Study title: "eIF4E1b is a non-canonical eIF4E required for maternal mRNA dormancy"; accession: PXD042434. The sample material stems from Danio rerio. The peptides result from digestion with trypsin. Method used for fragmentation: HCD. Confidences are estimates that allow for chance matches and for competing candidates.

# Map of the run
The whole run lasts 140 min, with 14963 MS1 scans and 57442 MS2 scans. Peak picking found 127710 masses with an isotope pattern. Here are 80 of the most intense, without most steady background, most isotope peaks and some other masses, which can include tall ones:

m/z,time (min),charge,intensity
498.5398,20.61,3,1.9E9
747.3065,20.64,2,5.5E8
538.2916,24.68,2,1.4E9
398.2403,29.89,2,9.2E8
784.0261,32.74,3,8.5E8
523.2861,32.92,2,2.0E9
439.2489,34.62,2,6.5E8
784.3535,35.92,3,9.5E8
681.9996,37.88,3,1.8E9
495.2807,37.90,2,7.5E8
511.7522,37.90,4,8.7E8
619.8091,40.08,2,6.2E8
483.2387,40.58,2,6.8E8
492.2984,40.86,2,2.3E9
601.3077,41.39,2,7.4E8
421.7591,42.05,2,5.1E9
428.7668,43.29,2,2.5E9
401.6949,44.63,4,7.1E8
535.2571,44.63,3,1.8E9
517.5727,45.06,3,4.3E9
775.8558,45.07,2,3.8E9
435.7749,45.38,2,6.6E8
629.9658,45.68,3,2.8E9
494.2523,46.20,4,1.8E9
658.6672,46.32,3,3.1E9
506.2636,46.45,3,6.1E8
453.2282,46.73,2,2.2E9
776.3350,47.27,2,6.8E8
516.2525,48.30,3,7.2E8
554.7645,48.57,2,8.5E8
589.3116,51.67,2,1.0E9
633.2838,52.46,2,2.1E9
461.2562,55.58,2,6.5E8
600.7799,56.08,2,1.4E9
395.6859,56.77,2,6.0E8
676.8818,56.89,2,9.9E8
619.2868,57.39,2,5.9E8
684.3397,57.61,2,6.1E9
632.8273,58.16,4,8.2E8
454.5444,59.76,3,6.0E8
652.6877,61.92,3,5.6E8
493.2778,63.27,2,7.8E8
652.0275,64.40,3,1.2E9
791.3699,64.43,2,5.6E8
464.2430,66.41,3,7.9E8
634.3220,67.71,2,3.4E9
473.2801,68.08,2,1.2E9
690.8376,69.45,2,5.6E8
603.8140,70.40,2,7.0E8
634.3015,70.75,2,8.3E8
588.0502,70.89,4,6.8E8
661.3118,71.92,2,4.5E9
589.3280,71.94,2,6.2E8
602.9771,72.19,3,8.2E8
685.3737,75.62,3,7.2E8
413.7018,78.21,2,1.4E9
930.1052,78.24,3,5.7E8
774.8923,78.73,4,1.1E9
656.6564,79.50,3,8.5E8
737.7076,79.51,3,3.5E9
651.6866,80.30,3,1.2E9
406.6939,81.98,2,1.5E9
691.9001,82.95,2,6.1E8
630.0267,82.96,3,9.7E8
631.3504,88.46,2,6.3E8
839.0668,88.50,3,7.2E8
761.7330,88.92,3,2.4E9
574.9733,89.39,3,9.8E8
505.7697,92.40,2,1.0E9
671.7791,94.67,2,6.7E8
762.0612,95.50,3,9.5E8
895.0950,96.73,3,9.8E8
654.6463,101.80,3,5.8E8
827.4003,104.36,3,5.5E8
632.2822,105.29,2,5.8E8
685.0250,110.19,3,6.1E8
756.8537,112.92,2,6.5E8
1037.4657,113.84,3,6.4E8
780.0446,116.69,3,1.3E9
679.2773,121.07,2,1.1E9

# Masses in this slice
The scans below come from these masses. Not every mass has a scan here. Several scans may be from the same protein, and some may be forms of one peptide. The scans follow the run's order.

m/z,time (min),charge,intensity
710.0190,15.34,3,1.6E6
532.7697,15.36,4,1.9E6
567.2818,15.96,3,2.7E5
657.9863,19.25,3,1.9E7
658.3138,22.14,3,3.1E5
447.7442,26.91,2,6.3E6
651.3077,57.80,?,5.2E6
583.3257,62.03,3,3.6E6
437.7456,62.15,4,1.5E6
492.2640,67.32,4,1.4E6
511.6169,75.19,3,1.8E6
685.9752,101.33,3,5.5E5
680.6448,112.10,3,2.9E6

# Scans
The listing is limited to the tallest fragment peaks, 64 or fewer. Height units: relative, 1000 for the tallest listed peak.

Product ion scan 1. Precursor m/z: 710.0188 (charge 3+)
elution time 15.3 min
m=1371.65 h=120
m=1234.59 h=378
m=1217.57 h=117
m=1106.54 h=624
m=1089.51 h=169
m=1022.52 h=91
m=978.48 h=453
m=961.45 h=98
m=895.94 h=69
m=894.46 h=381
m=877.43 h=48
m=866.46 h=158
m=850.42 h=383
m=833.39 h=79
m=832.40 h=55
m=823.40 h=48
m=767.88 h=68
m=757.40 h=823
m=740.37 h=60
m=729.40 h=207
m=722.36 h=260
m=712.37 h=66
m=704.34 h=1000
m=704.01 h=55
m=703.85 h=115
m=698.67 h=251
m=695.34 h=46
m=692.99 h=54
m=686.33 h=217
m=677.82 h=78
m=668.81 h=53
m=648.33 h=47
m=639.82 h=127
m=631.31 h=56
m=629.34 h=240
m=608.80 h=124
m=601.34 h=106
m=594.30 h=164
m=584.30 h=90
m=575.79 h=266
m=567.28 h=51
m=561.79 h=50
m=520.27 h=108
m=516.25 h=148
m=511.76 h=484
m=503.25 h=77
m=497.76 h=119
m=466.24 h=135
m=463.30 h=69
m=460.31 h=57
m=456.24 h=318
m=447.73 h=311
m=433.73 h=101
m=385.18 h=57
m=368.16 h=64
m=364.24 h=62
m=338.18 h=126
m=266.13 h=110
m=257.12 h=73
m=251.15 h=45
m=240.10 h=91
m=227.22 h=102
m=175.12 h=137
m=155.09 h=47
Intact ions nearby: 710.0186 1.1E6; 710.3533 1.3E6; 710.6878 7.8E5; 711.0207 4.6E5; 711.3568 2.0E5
Ions assigned:
175.12	y_1 +R
338.18	y_2 +Y
466.24	y_3 +Q
594.30	y_4 +Q
722.36	y_5 +Q
850.42	y_6 +Q
978.48	y_7 +Q
1106.54	y_8 +Q
1234.59	y_9 +Q
1371.65	y_10 +H
686.33	y_10 2+
516.25	b_5
629.34	b_6 +L
757.40	b_7 +Q
894.46	b_8 +H
447.73	b_8 2+
1022.52	b_9 +Q
511.76	b_9 2+
575.79	b_10 2+ +Q
639.82	b_11 2+ +Q
703.85	b_12 2+ +Q
767.88	b_13 2+ +Q
895.94	b_15 2+ +QQ
833.39	y_6-NH3
961.45	y_7-NH3
1089.51	y_8-NH3
1217.57	y_9-NH3
677.82	y_10-NH3 2+
740.37	b_7-NH3
877.43	b_8-NH3
503.25	b_9-NH3 2+
567.28	b_10-NH3 2+
631.31	b_11-NH3 2+
695.34	b_12-NH3 2+
823.40	b_14-NH3 2+
601.34	a_6
729.40	a_7
866.46	a_8
704.01	precursor-H2O 3+
704.34	precursor-NH3 3+
257.12	internal QQ
266.13	internal QH
385.18	internal QQQ
Call: RSGQSLQHQQQQQQQYR (confident, 99%)
Protein: Eukaryotic translation initiation factor 4 gamma 1-like isoform X1 (eif4g1b, A0AC58HE06)

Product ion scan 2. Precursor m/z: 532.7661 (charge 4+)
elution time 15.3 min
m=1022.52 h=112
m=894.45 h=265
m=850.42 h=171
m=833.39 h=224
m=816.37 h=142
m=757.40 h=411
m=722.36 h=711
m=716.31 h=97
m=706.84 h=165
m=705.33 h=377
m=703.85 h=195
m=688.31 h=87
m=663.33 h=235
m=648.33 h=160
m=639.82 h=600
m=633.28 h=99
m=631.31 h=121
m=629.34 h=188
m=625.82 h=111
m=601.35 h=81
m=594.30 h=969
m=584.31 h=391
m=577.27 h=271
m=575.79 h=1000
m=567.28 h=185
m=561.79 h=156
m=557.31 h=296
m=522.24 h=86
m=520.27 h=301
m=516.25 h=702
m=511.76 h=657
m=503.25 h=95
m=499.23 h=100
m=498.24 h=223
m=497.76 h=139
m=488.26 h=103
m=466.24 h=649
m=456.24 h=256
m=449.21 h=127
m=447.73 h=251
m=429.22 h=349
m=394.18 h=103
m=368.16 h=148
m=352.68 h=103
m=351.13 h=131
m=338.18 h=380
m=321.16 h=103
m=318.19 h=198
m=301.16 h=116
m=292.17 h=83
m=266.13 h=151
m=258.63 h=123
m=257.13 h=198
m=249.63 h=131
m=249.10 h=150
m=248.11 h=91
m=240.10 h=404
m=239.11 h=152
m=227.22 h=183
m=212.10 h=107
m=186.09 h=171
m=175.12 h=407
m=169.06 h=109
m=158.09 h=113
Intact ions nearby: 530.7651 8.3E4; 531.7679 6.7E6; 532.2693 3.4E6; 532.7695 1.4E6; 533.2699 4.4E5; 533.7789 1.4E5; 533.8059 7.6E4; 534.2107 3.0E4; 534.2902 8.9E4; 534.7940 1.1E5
The same neutral mass as scan 1, at another charge and at about the same time. Shared peaks include scan 1's b_11 2+, b_12 2+, y_1, y_2, y_3, y_4, y_5 and y_6.
Ions assigned:
175.12	y_1 +R
338.18	y_2 +Y
466.24	y_3 +Q
594.30	y_4 +Q
722.36	y_5 +Q
850.42	y_6 +Q
567.28	y_13 3+
301.16	b_3 +RSG
429.22	b_4 +Q
516.25	b_5 +S
258.63	b_5 2+
629.34	b_6 +L
757.40	b_7 +Q
894.45	b_8 +H
447.73	b_8 2+
1022.52	b_9 +Q
511.76	b_9 2+
575.79	b_10 2+ +Q
639.82	b_11 2+ +Q
703.85	b_12 2+ +Q
158.09	y_1-NH3
321.16	y_2-NH3
449.21	y_3-NH3
577.27	y_4-NH3
705.33	y_5-NH3
833.39	y_6-NH3
498.24	b_5-H2O
499.23	b_5-NH3
249.63	b_5-H2O 2+
503.25	b_9-NH3 2+
631.31	b_11-NH3 2+
488.26	a_5
601.35	a_6
186.09	internal GQ
257.13	internal QQ
266.13	internal QH
394.18	internal QHQ
522.24	internal QHQQ
Call: RSGQSLQHQQQQQQQYR (confident, 99%)
Protein: Eukaryotic translation initiation factor 4 gamma 1-like isoform X1 (eif4g1b, A0AC58HE06)

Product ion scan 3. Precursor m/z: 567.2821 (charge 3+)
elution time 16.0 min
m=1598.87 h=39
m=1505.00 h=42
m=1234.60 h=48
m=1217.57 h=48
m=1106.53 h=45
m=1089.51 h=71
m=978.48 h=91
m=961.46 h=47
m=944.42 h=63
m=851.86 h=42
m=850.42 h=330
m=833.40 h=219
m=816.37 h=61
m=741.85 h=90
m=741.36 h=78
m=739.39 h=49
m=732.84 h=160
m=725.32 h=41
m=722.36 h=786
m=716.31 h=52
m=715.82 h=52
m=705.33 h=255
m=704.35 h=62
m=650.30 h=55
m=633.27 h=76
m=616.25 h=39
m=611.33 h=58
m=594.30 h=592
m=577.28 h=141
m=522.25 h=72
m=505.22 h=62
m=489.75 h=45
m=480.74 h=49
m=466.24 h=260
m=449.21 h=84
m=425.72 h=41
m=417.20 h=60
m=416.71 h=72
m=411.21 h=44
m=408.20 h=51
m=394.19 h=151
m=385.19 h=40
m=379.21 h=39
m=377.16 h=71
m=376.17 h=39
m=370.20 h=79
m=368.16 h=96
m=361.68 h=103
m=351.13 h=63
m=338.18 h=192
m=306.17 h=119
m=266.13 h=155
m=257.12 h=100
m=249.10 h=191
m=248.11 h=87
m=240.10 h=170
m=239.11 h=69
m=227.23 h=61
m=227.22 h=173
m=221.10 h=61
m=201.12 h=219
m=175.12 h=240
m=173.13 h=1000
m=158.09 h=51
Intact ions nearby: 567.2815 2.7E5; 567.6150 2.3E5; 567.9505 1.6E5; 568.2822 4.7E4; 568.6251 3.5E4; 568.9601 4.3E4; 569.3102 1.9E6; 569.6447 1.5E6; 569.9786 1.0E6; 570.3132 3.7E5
Relative to scan 1, the neutral mass is about 428.21 Da lighter. Recurring here: scan 1's y_1 and y_2. Shifted by that mass, divided by the ion's charge: scan 1's b_6 to 201.12 (b_2 here), b_8 to 466.24 (b_4 here), b_9 to 594.30 (b_5 here), b_10 2+ to 361.68 (b_6 2+ here), b_11 2+ to 425.72 (b_7 2+ here).
Ions assigned:
175.12	y_1 +R
338.18	y_2 +Y
201.12	b_2 +SL
466.24	b_4 +QH
594.30	b_5 +Q
722.36	b_6 +Q
361.68	b_6 2+
850.42	b_7 +Q
425.72	b_7 2+
978.48	b_8 +Q
1234.60	b_10 +QQ
158.09	y_1-NH3
741.85	y_11-NH3 2+
449.21	b_4-NH3
577.28	b_5-NH3
704.35	b_6-H2O
705.33	b_6-NH3
833.40	b_7-NH3
416.71	b_7-H2O 2+
417.20	b_7-NH3 2+
961.46	b_8-NH3
480.74	b_8-H2O 2+
1089.51	b_9-NH3
1217.57	b_10-NH3
173.13	a_2
257.12	internal QQ
266.13	internal QH
379.21	internal LQH
385.19	internal QQQ
394.19	internal QHQ
522.25	internal QHQQ
Call: SLQHQQQQQQQYR (confident, 99%)
Protein: Eukaryotic translation initiation factor 4 gamma 1-like isoform X1 (eif4g1b, A0AC58HE06)

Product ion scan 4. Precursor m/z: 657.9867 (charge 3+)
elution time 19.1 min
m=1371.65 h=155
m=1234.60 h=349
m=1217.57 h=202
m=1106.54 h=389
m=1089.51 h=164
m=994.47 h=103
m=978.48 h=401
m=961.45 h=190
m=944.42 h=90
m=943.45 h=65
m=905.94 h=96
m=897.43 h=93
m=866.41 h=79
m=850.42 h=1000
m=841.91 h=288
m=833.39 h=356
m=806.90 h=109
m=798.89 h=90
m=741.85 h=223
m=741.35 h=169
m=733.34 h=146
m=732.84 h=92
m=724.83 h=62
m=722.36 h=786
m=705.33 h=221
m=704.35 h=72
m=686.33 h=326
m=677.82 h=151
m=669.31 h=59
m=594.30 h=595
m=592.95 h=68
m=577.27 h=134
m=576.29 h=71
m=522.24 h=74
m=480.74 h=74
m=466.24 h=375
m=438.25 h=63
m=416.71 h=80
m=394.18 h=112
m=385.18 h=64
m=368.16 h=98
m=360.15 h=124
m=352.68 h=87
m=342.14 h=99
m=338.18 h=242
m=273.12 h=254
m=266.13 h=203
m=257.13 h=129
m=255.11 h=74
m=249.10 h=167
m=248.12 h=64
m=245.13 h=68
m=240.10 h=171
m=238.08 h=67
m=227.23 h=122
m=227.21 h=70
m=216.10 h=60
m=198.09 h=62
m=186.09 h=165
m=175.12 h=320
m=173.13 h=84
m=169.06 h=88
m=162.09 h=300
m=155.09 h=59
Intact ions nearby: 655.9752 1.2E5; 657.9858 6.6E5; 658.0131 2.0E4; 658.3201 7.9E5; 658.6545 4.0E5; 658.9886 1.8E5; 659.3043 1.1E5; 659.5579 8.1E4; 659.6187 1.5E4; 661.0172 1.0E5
Compared with scan 1, this peptide measures about 156.10 Da lighter. Shared peaks include scan 1's y_4, y_5, y_6, y_7, y_8, y_9, y_10 and y_10 2+. Moved by the same mass: that scan's b_5 to 360.15 (b_4 here), b_9 to 866.41 (b_8 here).
Ions assigned:
175.12	y_1 +R
338.18	y_2 +Y
466.24	y_3 +Q
594.30	y_4 +Q
722.36	y_5 +Q
850.42	y_6 +Q
978.48	y_7 +Q
1106.54	y_8 +Q
1234.60	y_9 +Q
1371.65	y_10 +H
686.33	y_10 2+
806.90	y_12 2+ +LQ
273.12	b_3 +SGQ
360.15	b_4 +S
866.41	b_8
994.47	b_9 +Q
576.29	y_4-H2O
577.27	y_4-NH3
705.33	y_5-NH3
833.39	y_6-NH3
961.45	y_7-NH3
1089.51	y_8-NH3
1217.57	y_9-NH3
677.82	y_10-NH3 2+
741.85	y_11-NH3 2+
841.91	y_13-NH3 2+
905.94	y_14-NH3 2+
255.11	b_3-H2O
342.14	b_4-H2O
245.13	a_3
186.09	internal GQ
198.09	internal QS-H2O
216.10	internal QS
257.13	internal QQ
266.13	internal QH
385.18	internal QQQ
394.18	internal QHQ
522.24	internal QHQQ
Call: SGQSLQHQQQQQQQYR (confident, 99%)
Protein: Eukaryotic translation initiation factor 4 gamma 1-like isoform X1 (eif4g1b, A0AC58HE06)

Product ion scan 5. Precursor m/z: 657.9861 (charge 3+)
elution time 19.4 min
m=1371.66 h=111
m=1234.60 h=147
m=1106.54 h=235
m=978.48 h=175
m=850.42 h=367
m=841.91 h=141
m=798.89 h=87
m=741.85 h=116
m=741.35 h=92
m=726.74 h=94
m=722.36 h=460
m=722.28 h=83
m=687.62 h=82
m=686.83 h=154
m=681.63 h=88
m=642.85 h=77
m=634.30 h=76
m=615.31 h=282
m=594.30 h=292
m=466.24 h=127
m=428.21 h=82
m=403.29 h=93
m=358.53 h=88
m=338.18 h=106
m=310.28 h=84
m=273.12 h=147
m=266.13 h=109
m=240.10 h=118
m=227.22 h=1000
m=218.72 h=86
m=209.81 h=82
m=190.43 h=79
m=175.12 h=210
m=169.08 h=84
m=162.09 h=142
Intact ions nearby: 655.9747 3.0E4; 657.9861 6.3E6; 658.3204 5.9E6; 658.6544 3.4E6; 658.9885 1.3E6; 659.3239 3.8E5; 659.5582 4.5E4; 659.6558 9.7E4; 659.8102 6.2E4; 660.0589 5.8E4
Same precursor as scan 4 and at about the same time. Shared peaks include scan 4's y_3, y_4, y_5, y_6, y_7, y_8, y_9 and y_10.
Ions assigned:
175.12	y_1 +R
338.18	y_2 +Y
466.24	y_3 +Q
594.30	y_4 +Q
722.36	y_5 +Q
850.42	y_6 +Q
978.48	y_7 +Q
1106.54	y_8 +Q
1234.60	y_9 +Q
1371.66	y_10 +H
273.12	b_3 +SGQ
741.85	y_11-NH3 2+
841.91	y_13-NH3 2+
266.13	internal QH
Call: SGQSLQHQQQQQQQYR (confident, 99%)
Protein: Eukaryotic translation initiation factor 4 gamma 1-like isoform X1 (eif4g1b, A0AC58HE06)

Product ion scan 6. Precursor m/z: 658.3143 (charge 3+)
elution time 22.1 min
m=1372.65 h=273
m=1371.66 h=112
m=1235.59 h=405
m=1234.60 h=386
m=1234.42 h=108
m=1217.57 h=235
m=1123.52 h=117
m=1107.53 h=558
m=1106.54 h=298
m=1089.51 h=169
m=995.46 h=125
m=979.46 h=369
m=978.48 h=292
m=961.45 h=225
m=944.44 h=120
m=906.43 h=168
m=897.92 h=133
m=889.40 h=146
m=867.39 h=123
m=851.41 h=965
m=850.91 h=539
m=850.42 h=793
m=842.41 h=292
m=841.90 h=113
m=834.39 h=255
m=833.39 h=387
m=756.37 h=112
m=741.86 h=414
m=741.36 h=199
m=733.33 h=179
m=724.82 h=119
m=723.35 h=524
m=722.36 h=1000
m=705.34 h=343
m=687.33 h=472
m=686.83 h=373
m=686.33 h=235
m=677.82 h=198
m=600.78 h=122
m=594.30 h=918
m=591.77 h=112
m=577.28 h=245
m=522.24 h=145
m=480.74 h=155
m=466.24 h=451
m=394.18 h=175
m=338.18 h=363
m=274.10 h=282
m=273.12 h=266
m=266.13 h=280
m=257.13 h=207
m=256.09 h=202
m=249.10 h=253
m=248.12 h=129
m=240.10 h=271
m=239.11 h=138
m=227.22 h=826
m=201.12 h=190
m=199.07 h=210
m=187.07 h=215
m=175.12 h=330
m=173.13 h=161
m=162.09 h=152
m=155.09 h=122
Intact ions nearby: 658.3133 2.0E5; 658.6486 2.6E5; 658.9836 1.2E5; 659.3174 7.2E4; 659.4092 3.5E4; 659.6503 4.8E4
Against scan 4, the neutral mass is about 0.98 Da heavier. Shared peaks include scan 4's y_4, y_5, y_6, y_7, y_8, y_9, y_10 and y_10 2+. Moved by the same mass: that scan's b_8 to 867.39, b_9 to 995.46.
Ions assigned:
175.12	y_1 +R
338.18	y_2 +Y
466.24	y_3 +Q
594.30	y_4 +Q
722.36	y_5 +Q
850.42	y_6 +Q
978.48	y_7 +Q
1106.54	y_8 +Q
1234.60	y_9 +Q
1371.66	y_10 +H
686.33	y_10 2+
850.91	y_13 2+ +SLQ(deam)
273.12	b_3 +SGQ
867.39	b_8
995.46	b_9 +Q
1123.52	b_10 +Q
577.28	y_4-NH3
705.34	y_5-NH3
833.39	y_6-NH3
961.45	y_7-NH3
1089.51	y_8-NH3
1217.57	y_9-NH3
677.82	y_10-NH3 2+
841.90	y_13-H2O 2+
906.43	y_14-NH3 2+
256.09	b_3-NH3
173.13	internal SL-CO
201.12	internal SL
257.13	internal QQ
266.13	internal HQ
394.18	internal HQQ
522.24	internal HQQQ
686.83	y_10 2+ iso1
687.33	y_10 2+ iso2
851.41	y_13 2+ iso1
Call: SGQSLQ(deam)HQQQQQQQYR (likely, 65%); or SGQSLQHQ(deam)QQQQQQYR (unlikely, 20%)
Protein: Eukaryotic translation initiation factor 4 gamma 1-like isoform X1 (eif4g1b, A0AC58HE06)

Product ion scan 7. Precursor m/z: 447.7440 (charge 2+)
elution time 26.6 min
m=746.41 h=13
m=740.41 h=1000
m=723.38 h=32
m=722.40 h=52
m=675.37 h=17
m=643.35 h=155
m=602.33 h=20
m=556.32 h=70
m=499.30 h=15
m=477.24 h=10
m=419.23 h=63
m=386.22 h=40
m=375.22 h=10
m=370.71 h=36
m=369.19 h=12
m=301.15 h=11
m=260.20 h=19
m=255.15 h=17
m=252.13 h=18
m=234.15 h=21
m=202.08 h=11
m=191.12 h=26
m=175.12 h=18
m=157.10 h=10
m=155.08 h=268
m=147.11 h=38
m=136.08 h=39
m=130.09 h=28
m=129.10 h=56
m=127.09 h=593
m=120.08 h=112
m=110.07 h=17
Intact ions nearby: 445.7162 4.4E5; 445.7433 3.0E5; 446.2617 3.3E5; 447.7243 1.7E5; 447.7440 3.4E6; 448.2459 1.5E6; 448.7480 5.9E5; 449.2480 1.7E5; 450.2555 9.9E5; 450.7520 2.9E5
Ions assigned:
175.12	y_1 +R
386.22	y_4 +GGP
499.30	y_5 +L
556.32	y_6 +G
643.35	y_7 +S
740.41	y_8 +P
370.71	y_8 2+
419.23	y_9 2+ +P
155.08	b_2 +GP
252.13	b_3 +P
255.15	y_2-NH3
369.19	y_4-NH3
722.40	y_8-H2O
723.38	y_8-NH3
127.09	a_2
Call: GPPSGLGGPR (confident, 99%)
Protein: Eukaryotic translation initiation factor 4 gamma 1-like isoform X1 (eif4g1b, A0AC58HE06)

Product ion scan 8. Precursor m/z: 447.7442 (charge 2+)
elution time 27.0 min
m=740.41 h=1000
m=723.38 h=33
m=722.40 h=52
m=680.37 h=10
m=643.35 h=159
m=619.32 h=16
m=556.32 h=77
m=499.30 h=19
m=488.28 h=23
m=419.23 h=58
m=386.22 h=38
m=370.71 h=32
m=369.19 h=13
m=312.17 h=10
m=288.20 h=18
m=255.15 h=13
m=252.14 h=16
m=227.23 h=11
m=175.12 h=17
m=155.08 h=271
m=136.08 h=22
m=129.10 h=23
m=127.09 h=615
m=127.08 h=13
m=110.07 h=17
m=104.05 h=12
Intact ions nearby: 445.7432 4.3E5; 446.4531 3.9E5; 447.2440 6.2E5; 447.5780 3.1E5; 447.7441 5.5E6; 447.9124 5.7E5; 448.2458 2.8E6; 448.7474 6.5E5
The same precursor as scan 7 and at about the same time. Shared peaks include scan 7's y_1, y_4, y_5, y_6, y_7, y_8, y_8 2+ and y_9 2+.
Ions assigned:
175.12	y_1 +R
386.22	y_4 +GGP
499.30	y_5 +L
556.32	y_6 +G
643.35	y_7 +S
740.41	y_8 +P
370.71	y_8 2+
419.23	y_9 2+ +P
155.08	b_2 +GP
252.14	b_3 +P
255.15	y_2-NH3
312.17	y_3-NH3
369.19	y_4-NH3
722.40	y_8-H2O
723.38	y_8-NH3
127.09	a_2
Call: GPPSGLGGPR (confident, 99%)
Protein: Eukaryotic translation initiation factor 4 gamma 1-like isoform X1 (eif4g1b, A0AC58HE06)

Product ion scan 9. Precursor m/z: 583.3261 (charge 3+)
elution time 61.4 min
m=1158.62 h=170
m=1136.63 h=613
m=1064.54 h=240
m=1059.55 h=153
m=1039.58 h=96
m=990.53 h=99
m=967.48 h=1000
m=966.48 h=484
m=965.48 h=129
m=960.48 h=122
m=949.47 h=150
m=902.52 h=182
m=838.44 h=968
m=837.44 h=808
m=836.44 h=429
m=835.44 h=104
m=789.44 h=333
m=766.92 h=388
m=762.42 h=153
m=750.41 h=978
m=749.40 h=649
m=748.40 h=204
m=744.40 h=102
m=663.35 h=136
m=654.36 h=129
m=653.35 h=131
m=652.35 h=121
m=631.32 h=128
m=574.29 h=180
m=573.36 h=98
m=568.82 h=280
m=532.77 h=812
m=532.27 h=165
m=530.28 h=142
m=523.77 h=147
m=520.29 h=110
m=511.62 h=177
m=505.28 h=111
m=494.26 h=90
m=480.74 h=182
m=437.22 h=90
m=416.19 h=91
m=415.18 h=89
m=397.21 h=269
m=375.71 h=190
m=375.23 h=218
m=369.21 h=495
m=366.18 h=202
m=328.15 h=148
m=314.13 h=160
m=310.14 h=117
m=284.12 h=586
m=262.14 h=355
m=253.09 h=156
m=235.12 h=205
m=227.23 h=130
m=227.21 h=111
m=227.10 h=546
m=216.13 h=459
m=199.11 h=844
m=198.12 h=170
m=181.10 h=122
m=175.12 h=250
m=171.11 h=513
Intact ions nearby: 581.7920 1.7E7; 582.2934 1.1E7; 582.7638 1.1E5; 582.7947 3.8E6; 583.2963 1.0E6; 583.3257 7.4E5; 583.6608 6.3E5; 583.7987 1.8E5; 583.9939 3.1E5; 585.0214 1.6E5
Ions assigned:
262.14	y_2 +DK
375.23	y_3 +L
573.36	y_5 +VV
789.44	y_7 +TD
902.52	y_8 +I
1039.58	y_9 +H
520.29	y_9 2+
1136.63	y_10 +P
568.82	y_10 2+
766.92	y_14 2+
511.62	y_14 3+
216.13	b_2 +SK
198.12	b_2-H2O
199.11	b_2-NH3
284.12	internal PEG
397.21	internal PEGL
494.26	internal PEGLP
631.32	internal PEGLPH
663.35	internal PHITDV
Call: SKPEGLPHITDVVLDK (confident, 99%)
Protein: Eukaryotic translation initiation factor 4 gamma 1-like isoform X1 (eif4g1b, A0AC58HE06)

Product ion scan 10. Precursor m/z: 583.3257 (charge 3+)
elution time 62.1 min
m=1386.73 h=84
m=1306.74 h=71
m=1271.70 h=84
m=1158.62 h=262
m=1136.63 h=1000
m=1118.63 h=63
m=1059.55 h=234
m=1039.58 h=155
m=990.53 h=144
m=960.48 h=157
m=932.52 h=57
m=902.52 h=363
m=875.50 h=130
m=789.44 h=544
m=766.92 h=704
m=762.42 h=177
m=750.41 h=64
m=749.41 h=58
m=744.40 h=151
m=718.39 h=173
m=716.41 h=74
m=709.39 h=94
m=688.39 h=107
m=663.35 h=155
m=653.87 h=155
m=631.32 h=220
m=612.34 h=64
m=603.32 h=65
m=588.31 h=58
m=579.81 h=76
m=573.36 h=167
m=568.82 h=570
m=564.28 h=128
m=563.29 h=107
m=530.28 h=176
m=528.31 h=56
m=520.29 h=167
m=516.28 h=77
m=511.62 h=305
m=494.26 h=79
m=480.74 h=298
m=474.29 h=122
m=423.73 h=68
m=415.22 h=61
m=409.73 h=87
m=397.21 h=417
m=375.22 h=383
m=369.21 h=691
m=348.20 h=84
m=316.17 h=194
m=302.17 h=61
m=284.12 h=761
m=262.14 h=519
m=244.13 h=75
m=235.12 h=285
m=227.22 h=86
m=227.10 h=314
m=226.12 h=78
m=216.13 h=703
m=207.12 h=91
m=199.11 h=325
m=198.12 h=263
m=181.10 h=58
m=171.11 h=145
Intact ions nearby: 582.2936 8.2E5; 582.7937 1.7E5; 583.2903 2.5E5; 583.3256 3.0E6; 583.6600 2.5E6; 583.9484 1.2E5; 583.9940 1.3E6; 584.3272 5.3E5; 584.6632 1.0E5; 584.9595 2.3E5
Same precursor as scan 9. The peaks in common include that scan's y_7, y_8, y_9, y_9 2+, y_10, y_10 2+, y_14 2+ and y_14 3+.
Ions assigned:
262.14	y_2 +DK
375.22	y_3 +L
474.29	y_4 +V
573.36	y_5 +V
688.39	y_6 +D
789.44	y_7 +T
902.52	y_8 +I
1039.58	y_9 +H
520.29	y_9 2+
1136.63	y_10 +P
568.82	y_10 2+
1306.74	y_12 +GL
653.87	y_12 2+
718.39	y_13 2+ +E
766.92	y_14 2+ +P
511.62	y_14 3+
216.13	b_2 +SK
612.34	b_6
709.39	b_7 +P
423.73	b_8 2+ +H
588.31	b_11 2+ +ITD
244.13	y_2-H2O
1118.63	y_10-H2O
198.12	b_2-H2O
199.11	b_2-NH3
415.22	b_8-NH3 2+
171.11	internal GL
207.12	internal PH-CO
227.10	internal PE
235.12	internal PH
284.12	internal PEG
348.20	internal LPH
397.21	internal PEGL
494.26	internal PEGLP
564.28	internal PHITD
631.32	internal PEGLPH
663.35	internal PHITDV
Call: SKPEGLPHITDVVLDK (confident, 99%)
Protein: Eukaryotic translation initiation factor 4 gamma 1-like isoform X1 (eif4g1b, A0AC58HE06)

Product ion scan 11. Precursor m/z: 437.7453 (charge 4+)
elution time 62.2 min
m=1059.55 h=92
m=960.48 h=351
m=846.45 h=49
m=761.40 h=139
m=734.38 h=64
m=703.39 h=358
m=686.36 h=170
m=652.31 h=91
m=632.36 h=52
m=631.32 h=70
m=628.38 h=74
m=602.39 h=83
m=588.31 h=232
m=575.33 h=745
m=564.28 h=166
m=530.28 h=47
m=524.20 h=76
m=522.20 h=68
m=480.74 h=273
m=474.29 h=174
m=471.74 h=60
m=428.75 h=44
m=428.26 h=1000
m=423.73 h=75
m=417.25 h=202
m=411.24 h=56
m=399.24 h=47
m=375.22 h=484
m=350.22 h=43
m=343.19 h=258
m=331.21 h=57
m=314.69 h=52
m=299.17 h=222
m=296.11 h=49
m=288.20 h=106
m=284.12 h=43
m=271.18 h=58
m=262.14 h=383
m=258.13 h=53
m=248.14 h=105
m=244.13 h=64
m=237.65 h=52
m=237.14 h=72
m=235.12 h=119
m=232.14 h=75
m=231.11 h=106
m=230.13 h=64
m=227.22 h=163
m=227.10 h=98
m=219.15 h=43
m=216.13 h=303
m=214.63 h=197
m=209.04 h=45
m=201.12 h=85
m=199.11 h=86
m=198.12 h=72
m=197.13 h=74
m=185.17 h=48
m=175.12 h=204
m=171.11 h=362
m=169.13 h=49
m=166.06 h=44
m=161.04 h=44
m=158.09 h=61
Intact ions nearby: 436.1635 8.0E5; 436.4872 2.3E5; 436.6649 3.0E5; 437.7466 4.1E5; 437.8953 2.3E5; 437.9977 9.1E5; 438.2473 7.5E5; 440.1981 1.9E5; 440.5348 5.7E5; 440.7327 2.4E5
The same neutral mass as scan 10, at another charge and at about the same time. Recurring here: scan 10's b_2, b_8 2+, b_11 2+, y_2, y_3 and y_4.
Ions assigned:
262.14	y_2 +DK
375.22	y_3 +L
474.29	y_4 +V
237.65	y_4 2+
417.25	y_11 3+
216.13	b_2 +SK
846.45	b_8
423.73	b_8 2+
588.31	b_11 2+ +ITD
244.13	y_2-H2O
198.12	b_2-H2O
199.11	b_2-NH3
284.12	internal PEG
564.28	internal PHITD
631.32	internal PEGLPH
Call: SKPEGLPHITDVVLDK (probable, 90%)
Protein: Eukaryotic translation initiation factor 4 gamma 1-like isoform X1 (eif4g1b, A0AC58HE06)

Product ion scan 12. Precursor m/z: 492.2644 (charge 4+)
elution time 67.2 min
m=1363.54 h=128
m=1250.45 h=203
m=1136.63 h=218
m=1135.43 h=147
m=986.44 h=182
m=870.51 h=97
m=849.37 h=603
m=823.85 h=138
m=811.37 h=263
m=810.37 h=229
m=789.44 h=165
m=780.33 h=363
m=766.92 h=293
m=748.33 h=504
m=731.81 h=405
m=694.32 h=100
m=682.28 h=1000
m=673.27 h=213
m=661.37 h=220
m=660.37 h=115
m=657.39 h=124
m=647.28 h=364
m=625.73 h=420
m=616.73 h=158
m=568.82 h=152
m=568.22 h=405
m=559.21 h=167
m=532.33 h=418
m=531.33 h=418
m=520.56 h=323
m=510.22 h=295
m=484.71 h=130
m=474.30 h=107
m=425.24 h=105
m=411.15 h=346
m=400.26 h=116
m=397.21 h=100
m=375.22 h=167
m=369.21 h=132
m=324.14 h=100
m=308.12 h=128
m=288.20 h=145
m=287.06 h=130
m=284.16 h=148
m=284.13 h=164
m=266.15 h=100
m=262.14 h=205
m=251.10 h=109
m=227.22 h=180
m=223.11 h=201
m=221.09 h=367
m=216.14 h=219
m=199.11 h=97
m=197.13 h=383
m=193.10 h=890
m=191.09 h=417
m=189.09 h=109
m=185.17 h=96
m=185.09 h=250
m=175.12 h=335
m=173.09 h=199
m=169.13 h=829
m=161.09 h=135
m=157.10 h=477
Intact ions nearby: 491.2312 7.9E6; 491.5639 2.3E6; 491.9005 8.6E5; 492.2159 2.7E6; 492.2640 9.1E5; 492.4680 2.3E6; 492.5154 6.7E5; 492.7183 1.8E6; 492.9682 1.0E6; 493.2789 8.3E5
Against scan 9, this peptide measures about 218.07 Da heavier. The peaks in common include scan 9's y_2, y_3, y_7, y_10, y_10 2+ and y_14 2+.
Ions assigned:
262.14	y_2 +DK
375.22	y_3 +L
474.30	y_4 +V
789.44	y_7 +TDV
1136.63	y_10 +PHI
568.82	y_10 2+
766.92	y_14 2+
191.09	a_2
Call: SMSKPEGLPHITDVVLDK (probable, 85%)
Protein: Eukaryotic translation initiation factor 4 gamma 1-like isoform X1 (eif4g1b, A0AC58HE06)

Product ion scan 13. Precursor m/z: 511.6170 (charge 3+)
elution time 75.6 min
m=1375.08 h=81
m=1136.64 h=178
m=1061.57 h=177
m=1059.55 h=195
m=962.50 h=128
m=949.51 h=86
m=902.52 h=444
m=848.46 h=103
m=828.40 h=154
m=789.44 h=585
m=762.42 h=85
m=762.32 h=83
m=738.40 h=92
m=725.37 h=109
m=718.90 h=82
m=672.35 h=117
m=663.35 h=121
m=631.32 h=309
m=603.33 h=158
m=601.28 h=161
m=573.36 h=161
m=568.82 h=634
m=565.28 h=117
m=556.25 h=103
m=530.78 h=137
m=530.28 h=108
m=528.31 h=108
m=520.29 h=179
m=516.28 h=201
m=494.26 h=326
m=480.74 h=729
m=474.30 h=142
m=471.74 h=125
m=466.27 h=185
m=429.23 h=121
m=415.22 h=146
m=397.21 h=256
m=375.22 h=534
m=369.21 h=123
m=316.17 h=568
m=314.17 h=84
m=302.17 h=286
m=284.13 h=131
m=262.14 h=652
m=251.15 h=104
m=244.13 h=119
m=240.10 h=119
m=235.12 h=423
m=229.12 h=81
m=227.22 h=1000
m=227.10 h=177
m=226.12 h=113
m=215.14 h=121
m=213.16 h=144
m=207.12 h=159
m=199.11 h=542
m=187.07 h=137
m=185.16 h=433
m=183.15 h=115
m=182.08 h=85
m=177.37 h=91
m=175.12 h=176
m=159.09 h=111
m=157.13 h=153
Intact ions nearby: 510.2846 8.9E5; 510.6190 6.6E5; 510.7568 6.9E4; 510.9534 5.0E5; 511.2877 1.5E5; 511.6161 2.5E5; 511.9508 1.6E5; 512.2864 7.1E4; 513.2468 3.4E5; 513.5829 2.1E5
Compared with scan 11, this peptide measures about 215.12 Da lighter. Shared peaks include that scan's y_2, y_3 and y_4. Shifted by that mass, divided by the ion's charge: scan 11's b_8 to 631.32 (b_6 here), b_8 2+ to 316.17 (b_6 2+ here), b_11 2+ to 480.74 (b_9 2+ here).
Ions assigned:
262.14	y_2 +DK
375.22	y_3 +L
474.30	y_4 +V
573.36	y_5 +V
789.44	y_7 +TD
902.52	y_8 +I
520.29	y_9 2+ +H
1136.64	y_10 +P
568.82	y_10 2+
227.10	b_2 +PE
284.13	b_3 +G
397.21	b_4 +L
494.26	b_5 +P
631.32	b_6 +H
316.17	b_6 2+
480.74	b_9 2+ +ITD
1059.55	b_10 +V
530.28	b_10 2+
244.13	y_2-H2O
471.74	b_9-H2O 2+
199.11	a_2
369.21	a_4
466.27	a_5
603.33	a_6
185.16	internal VL-CO
187.07	internal EG
207.12	internal PH-CO
213.16	internal VL
215.14	internal IT
229.12	internal LD
235.12	internal PH
251.15	internal HI
314.17	internal DVV
415.22	internal TDVV
429.23	internal ITDV
663.35	internal PHITDV
530.78	b_10 2+ iso1
Call: PEGLPHITDVVLDK (confident, 99%)
Protein: Eukaryotic translation initiation factor 4 gamma 1-like isoform X1 (eif4g1b, A0AC58HE06)

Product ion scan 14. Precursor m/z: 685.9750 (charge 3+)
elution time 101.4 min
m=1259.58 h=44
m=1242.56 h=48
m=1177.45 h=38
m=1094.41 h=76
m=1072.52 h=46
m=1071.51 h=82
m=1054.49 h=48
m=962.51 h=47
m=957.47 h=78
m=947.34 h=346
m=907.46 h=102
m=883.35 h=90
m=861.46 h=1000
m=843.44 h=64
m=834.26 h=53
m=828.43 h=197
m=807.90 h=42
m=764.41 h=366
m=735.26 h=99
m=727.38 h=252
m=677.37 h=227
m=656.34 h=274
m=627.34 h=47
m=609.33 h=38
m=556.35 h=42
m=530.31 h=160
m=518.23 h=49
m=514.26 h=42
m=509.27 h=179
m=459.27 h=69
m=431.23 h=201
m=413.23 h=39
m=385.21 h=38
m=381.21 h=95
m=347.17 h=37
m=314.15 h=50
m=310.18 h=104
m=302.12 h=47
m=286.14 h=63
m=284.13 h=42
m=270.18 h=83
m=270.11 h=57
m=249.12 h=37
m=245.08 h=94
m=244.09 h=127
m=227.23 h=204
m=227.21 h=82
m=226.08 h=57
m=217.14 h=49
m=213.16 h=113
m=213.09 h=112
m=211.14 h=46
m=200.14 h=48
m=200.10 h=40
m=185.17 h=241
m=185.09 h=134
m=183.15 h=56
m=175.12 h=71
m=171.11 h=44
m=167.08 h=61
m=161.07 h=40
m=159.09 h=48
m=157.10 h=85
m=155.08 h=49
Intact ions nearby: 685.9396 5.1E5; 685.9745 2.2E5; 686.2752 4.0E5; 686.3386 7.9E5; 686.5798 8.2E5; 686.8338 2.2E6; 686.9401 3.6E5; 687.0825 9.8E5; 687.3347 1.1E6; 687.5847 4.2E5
Ions assigned:
175.12	y_1 +R
459.27	y_4 +NLG
530.31	y_5 +A
677.37	y_6 +F
764.41	y_7 +S
861.46	y_8 +P
431.23	y_8 2+
962.51	y_9 +T
211.14	b_2 +LP
735.26	b_7
947.34	b_9 +PD
1094.41	b_10 +F
883.35	b_9-CH4SO
1177.45	b_11-H2O
183.15	a_2
155.08	internal PG
157.10	internal PS-CO
167.08	internal PS-H2O
171.11	internal LG
185.09	internal PS
213.09	internal PD
249.12	internal FT
270.11	internal GPD
286.14	internal TPS
302.12	internal PGM[+15.9949]
Call: LPGM[+15.9949]NC[+45.9877]GPDFTPSFANLGR (likely, 80%); or LP[+15.9949]GMNC[+45.9877]GPDFTPSFANLGR (unlikely, 10%)
Protein: Eukaryotic translation initiation factor 4 gamma 1-like isoform X1 (eif4g1b, A0AC58HE06)

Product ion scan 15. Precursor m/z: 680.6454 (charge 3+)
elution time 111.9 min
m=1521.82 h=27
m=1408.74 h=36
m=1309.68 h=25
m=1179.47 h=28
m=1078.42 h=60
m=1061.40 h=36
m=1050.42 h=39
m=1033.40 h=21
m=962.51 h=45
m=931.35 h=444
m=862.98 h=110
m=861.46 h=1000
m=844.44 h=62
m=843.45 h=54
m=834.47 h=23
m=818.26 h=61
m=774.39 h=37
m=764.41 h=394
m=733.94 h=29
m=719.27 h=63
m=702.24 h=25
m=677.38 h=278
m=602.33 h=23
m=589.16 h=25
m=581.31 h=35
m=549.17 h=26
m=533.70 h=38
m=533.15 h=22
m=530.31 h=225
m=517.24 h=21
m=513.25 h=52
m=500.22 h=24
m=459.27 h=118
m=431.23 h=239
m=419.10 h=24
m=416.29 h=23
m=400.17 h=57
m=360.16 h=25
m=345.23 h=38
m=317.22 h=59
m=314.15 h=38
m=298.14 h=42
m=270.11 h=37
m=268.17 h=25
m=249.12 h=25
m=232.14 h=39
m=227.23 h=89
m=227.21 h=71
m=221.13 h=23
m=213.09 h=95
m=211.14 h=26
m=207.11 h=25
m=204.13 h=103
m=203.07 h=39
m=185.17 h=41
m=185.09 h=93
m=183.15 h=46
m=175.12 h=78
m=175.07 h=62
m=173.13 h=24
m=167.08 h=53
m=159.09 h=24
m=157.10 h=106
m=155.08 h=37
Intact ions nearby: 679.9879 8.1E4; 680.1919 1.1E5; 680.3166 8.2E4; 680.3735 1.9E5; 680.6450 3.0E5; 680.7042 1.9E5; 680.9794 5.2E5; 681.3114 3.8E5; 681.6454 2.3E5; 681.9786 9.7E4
Ions assigned:
175.12	y_1 +R
232.14	y_2 +G
345.23	y_3 +L
459.27	y_4 +N
530.31	y_5 +A
677.38	y_6 +F
764.41	y_7 +S
861.46	y_8 +P
431.23	y_8 2+
962.51	y_9 +T
211.14	b_2 +LP
268.17	b_3 +G
513.25	b_5 +MN
719.27	b_7 +C[+45.9877]G
931.35	b_9 +PD
1078.42	b_10 +F
1179.47	b_11 +T
843.45	y_8-H2O
844.44	y_8-NH3
702.24	b_7-NH3
183.15	a_2
1050.42	a_10
155.08	internal PG
157.10	internal PS-CO
167.08	internal PS-H2O
185.09	internal PS
213.09	internal PD
221.13	internal FT-CO
249.12	internal FT
270.11	internal GPD
360.16	internal PDF
400.17	internal PGMN
419.10	internal C[+45.9877]GPD
517.24	internal PSFAN
549.17	internal PGMNC[+45.9877]
Call: LPGMNC[+45.9877]GPDFTPSFANLGR (probable, 90%)
Protein: Eukaryotic translation initiation factor 4 gamma 1-like isoform X1 (eif4g1b, A0AC58HE06)

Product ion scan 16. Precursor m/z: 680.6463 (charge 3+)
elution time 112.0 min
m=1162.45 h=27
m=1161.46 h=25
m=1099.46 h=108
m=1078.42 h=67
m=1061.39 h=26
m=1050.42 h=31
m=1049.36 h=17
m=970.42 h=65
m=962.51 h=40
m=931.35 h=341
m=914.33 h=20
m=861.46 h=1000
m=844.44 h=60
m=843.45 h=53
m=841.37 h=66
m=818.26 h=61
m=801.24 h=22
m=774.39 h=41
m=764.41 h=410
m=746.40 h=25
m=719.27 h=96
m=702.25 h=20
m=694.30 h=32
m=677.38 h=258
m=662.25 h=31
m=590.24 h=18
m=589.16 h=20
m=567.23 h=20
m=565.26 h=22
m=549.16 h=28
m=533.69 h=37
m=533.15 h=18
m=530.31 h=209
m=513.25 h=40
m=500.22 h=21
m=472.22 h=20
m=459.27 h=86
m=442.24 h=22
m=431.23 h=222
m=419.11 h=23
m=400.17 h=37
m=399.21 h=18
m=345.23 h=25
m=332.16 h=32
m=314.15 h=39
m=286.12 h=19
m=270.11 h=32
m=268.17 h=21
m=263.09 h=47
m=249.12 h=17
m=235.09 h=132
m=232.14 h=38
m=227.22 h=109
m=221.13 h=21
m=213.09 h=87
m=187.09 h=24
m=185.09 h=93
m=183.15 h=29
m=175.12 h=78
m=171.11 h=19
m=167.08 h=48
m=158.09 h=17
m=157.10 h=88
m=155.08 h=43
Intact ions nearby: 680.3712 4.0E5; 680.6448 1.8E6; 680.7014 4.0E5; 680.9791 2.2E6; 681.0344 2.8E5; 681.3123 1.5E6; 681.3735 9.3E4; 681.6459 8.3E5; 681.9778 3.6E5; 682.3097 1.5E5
The same precursor as scan 15 and at about the same time. Recurring here: that scan's y_3, y_4, y_5, y_6, y_7, y_8, y_8 2+ and y_9.
Ions assigned:
175.12	y_1 +R
232.14	y_2 +G
345.23	y_3 +L
459.27	y_4 +N
530.31	y_5 +A
677.38	y_6 +F
764.41	y_7 +S
861.46	y_8 +P
431.23	y_8 2+
962.51	y_9 +T
268.17	b_3 +LPG
399.21	b_4 +M
513.25	b_5 +N
662.25	b_6 +C[+45.9877]
719.27	b_7 +G
931.35	b_9 +PD
1078.42	b_10 +F
158.09	y_1-NH3
442.24	y_4-NH3
746.40	y_7-H2O
843.45	y_8-H2O
702.25	b_7-NH3
914.33	b_9-NH3
1061.39	b_10-NH3
1161.46	b_11-H2O
183.15	a_2
1050.42	a_10
155.08	internal PG
157.10	internal PS-CO
167.08	internal PS-H2O
171.11	internal LG
185.09	internal PS
213.09	internal PD
221.13	internal FT-CO
249.12	internal FT
270.11	internal GPD
286.12	internal PGM
314.15	internal PSF-H2O
332.16	internal PSF
400.17	internal PGMN
419.11	internal C[+45.9877]GPD
549.16	internal PGMNC[+45.9877]
1162.45	b_11-H2O iso1
Call: LPGMNC[+45.9877]GPDFTPSFANLGR (probable, 90%)
Protein: Eukaryotic translation initiation factor 4 gamma 1-like isoform X1 (eif4g1b, A0AC58HE06)

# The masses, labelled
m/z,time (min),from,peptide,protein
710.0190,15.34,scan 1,RSGQSLQHQQQQQQQYR,eif4g1b
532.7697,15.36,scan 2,RSGQSLQHQQQQQQQYR,eif4g1b
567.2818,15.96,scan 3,SLQHQQQQQQQYR,eif4g1b
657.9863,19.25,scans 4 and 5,SGQSLQHQQQQQQQYR,eif4g1b
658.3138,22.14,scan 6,SGQSLQ(deam)HQQQQQQQYR (site uncertain),eif4g1b
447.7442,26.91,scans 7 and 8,GPPSGLGGPR,eif4g1b
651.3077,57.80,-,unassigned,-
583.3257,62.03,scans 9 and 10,SKPEGLPHITDVVLDK,eif4g1b
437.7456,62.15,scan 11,SKPEGLPHITDVVLDK,eif4g1b
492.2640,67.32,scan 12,SMSKPEGLPHITDVVLDK,eif4g1b
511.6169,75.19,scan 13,PEGLPHITDVVLDK,eif4g1b
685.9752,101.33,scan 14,LPGM[+15.9949]NC[+45.9877]GPDFTPSFANLGR (site uncertain),eif4g1b
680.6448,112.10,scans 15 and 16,LPGMNC[+45.9877]GPDFTPSFANLGR,eif4g1b

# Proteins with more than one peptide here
- Scans 1, 2, 3, 4, 5, 6, 7, 8, 9, 10, 11, 12, 13, 14, 15 and 16: 8 peptides of Eukaryotic translation initiation factor 4 gamma 1-like isoform X1 (eif4g1b, A0AC58HE06). These scans cover residues 693-710, 724-742 and 749-775 of its 1693 residues.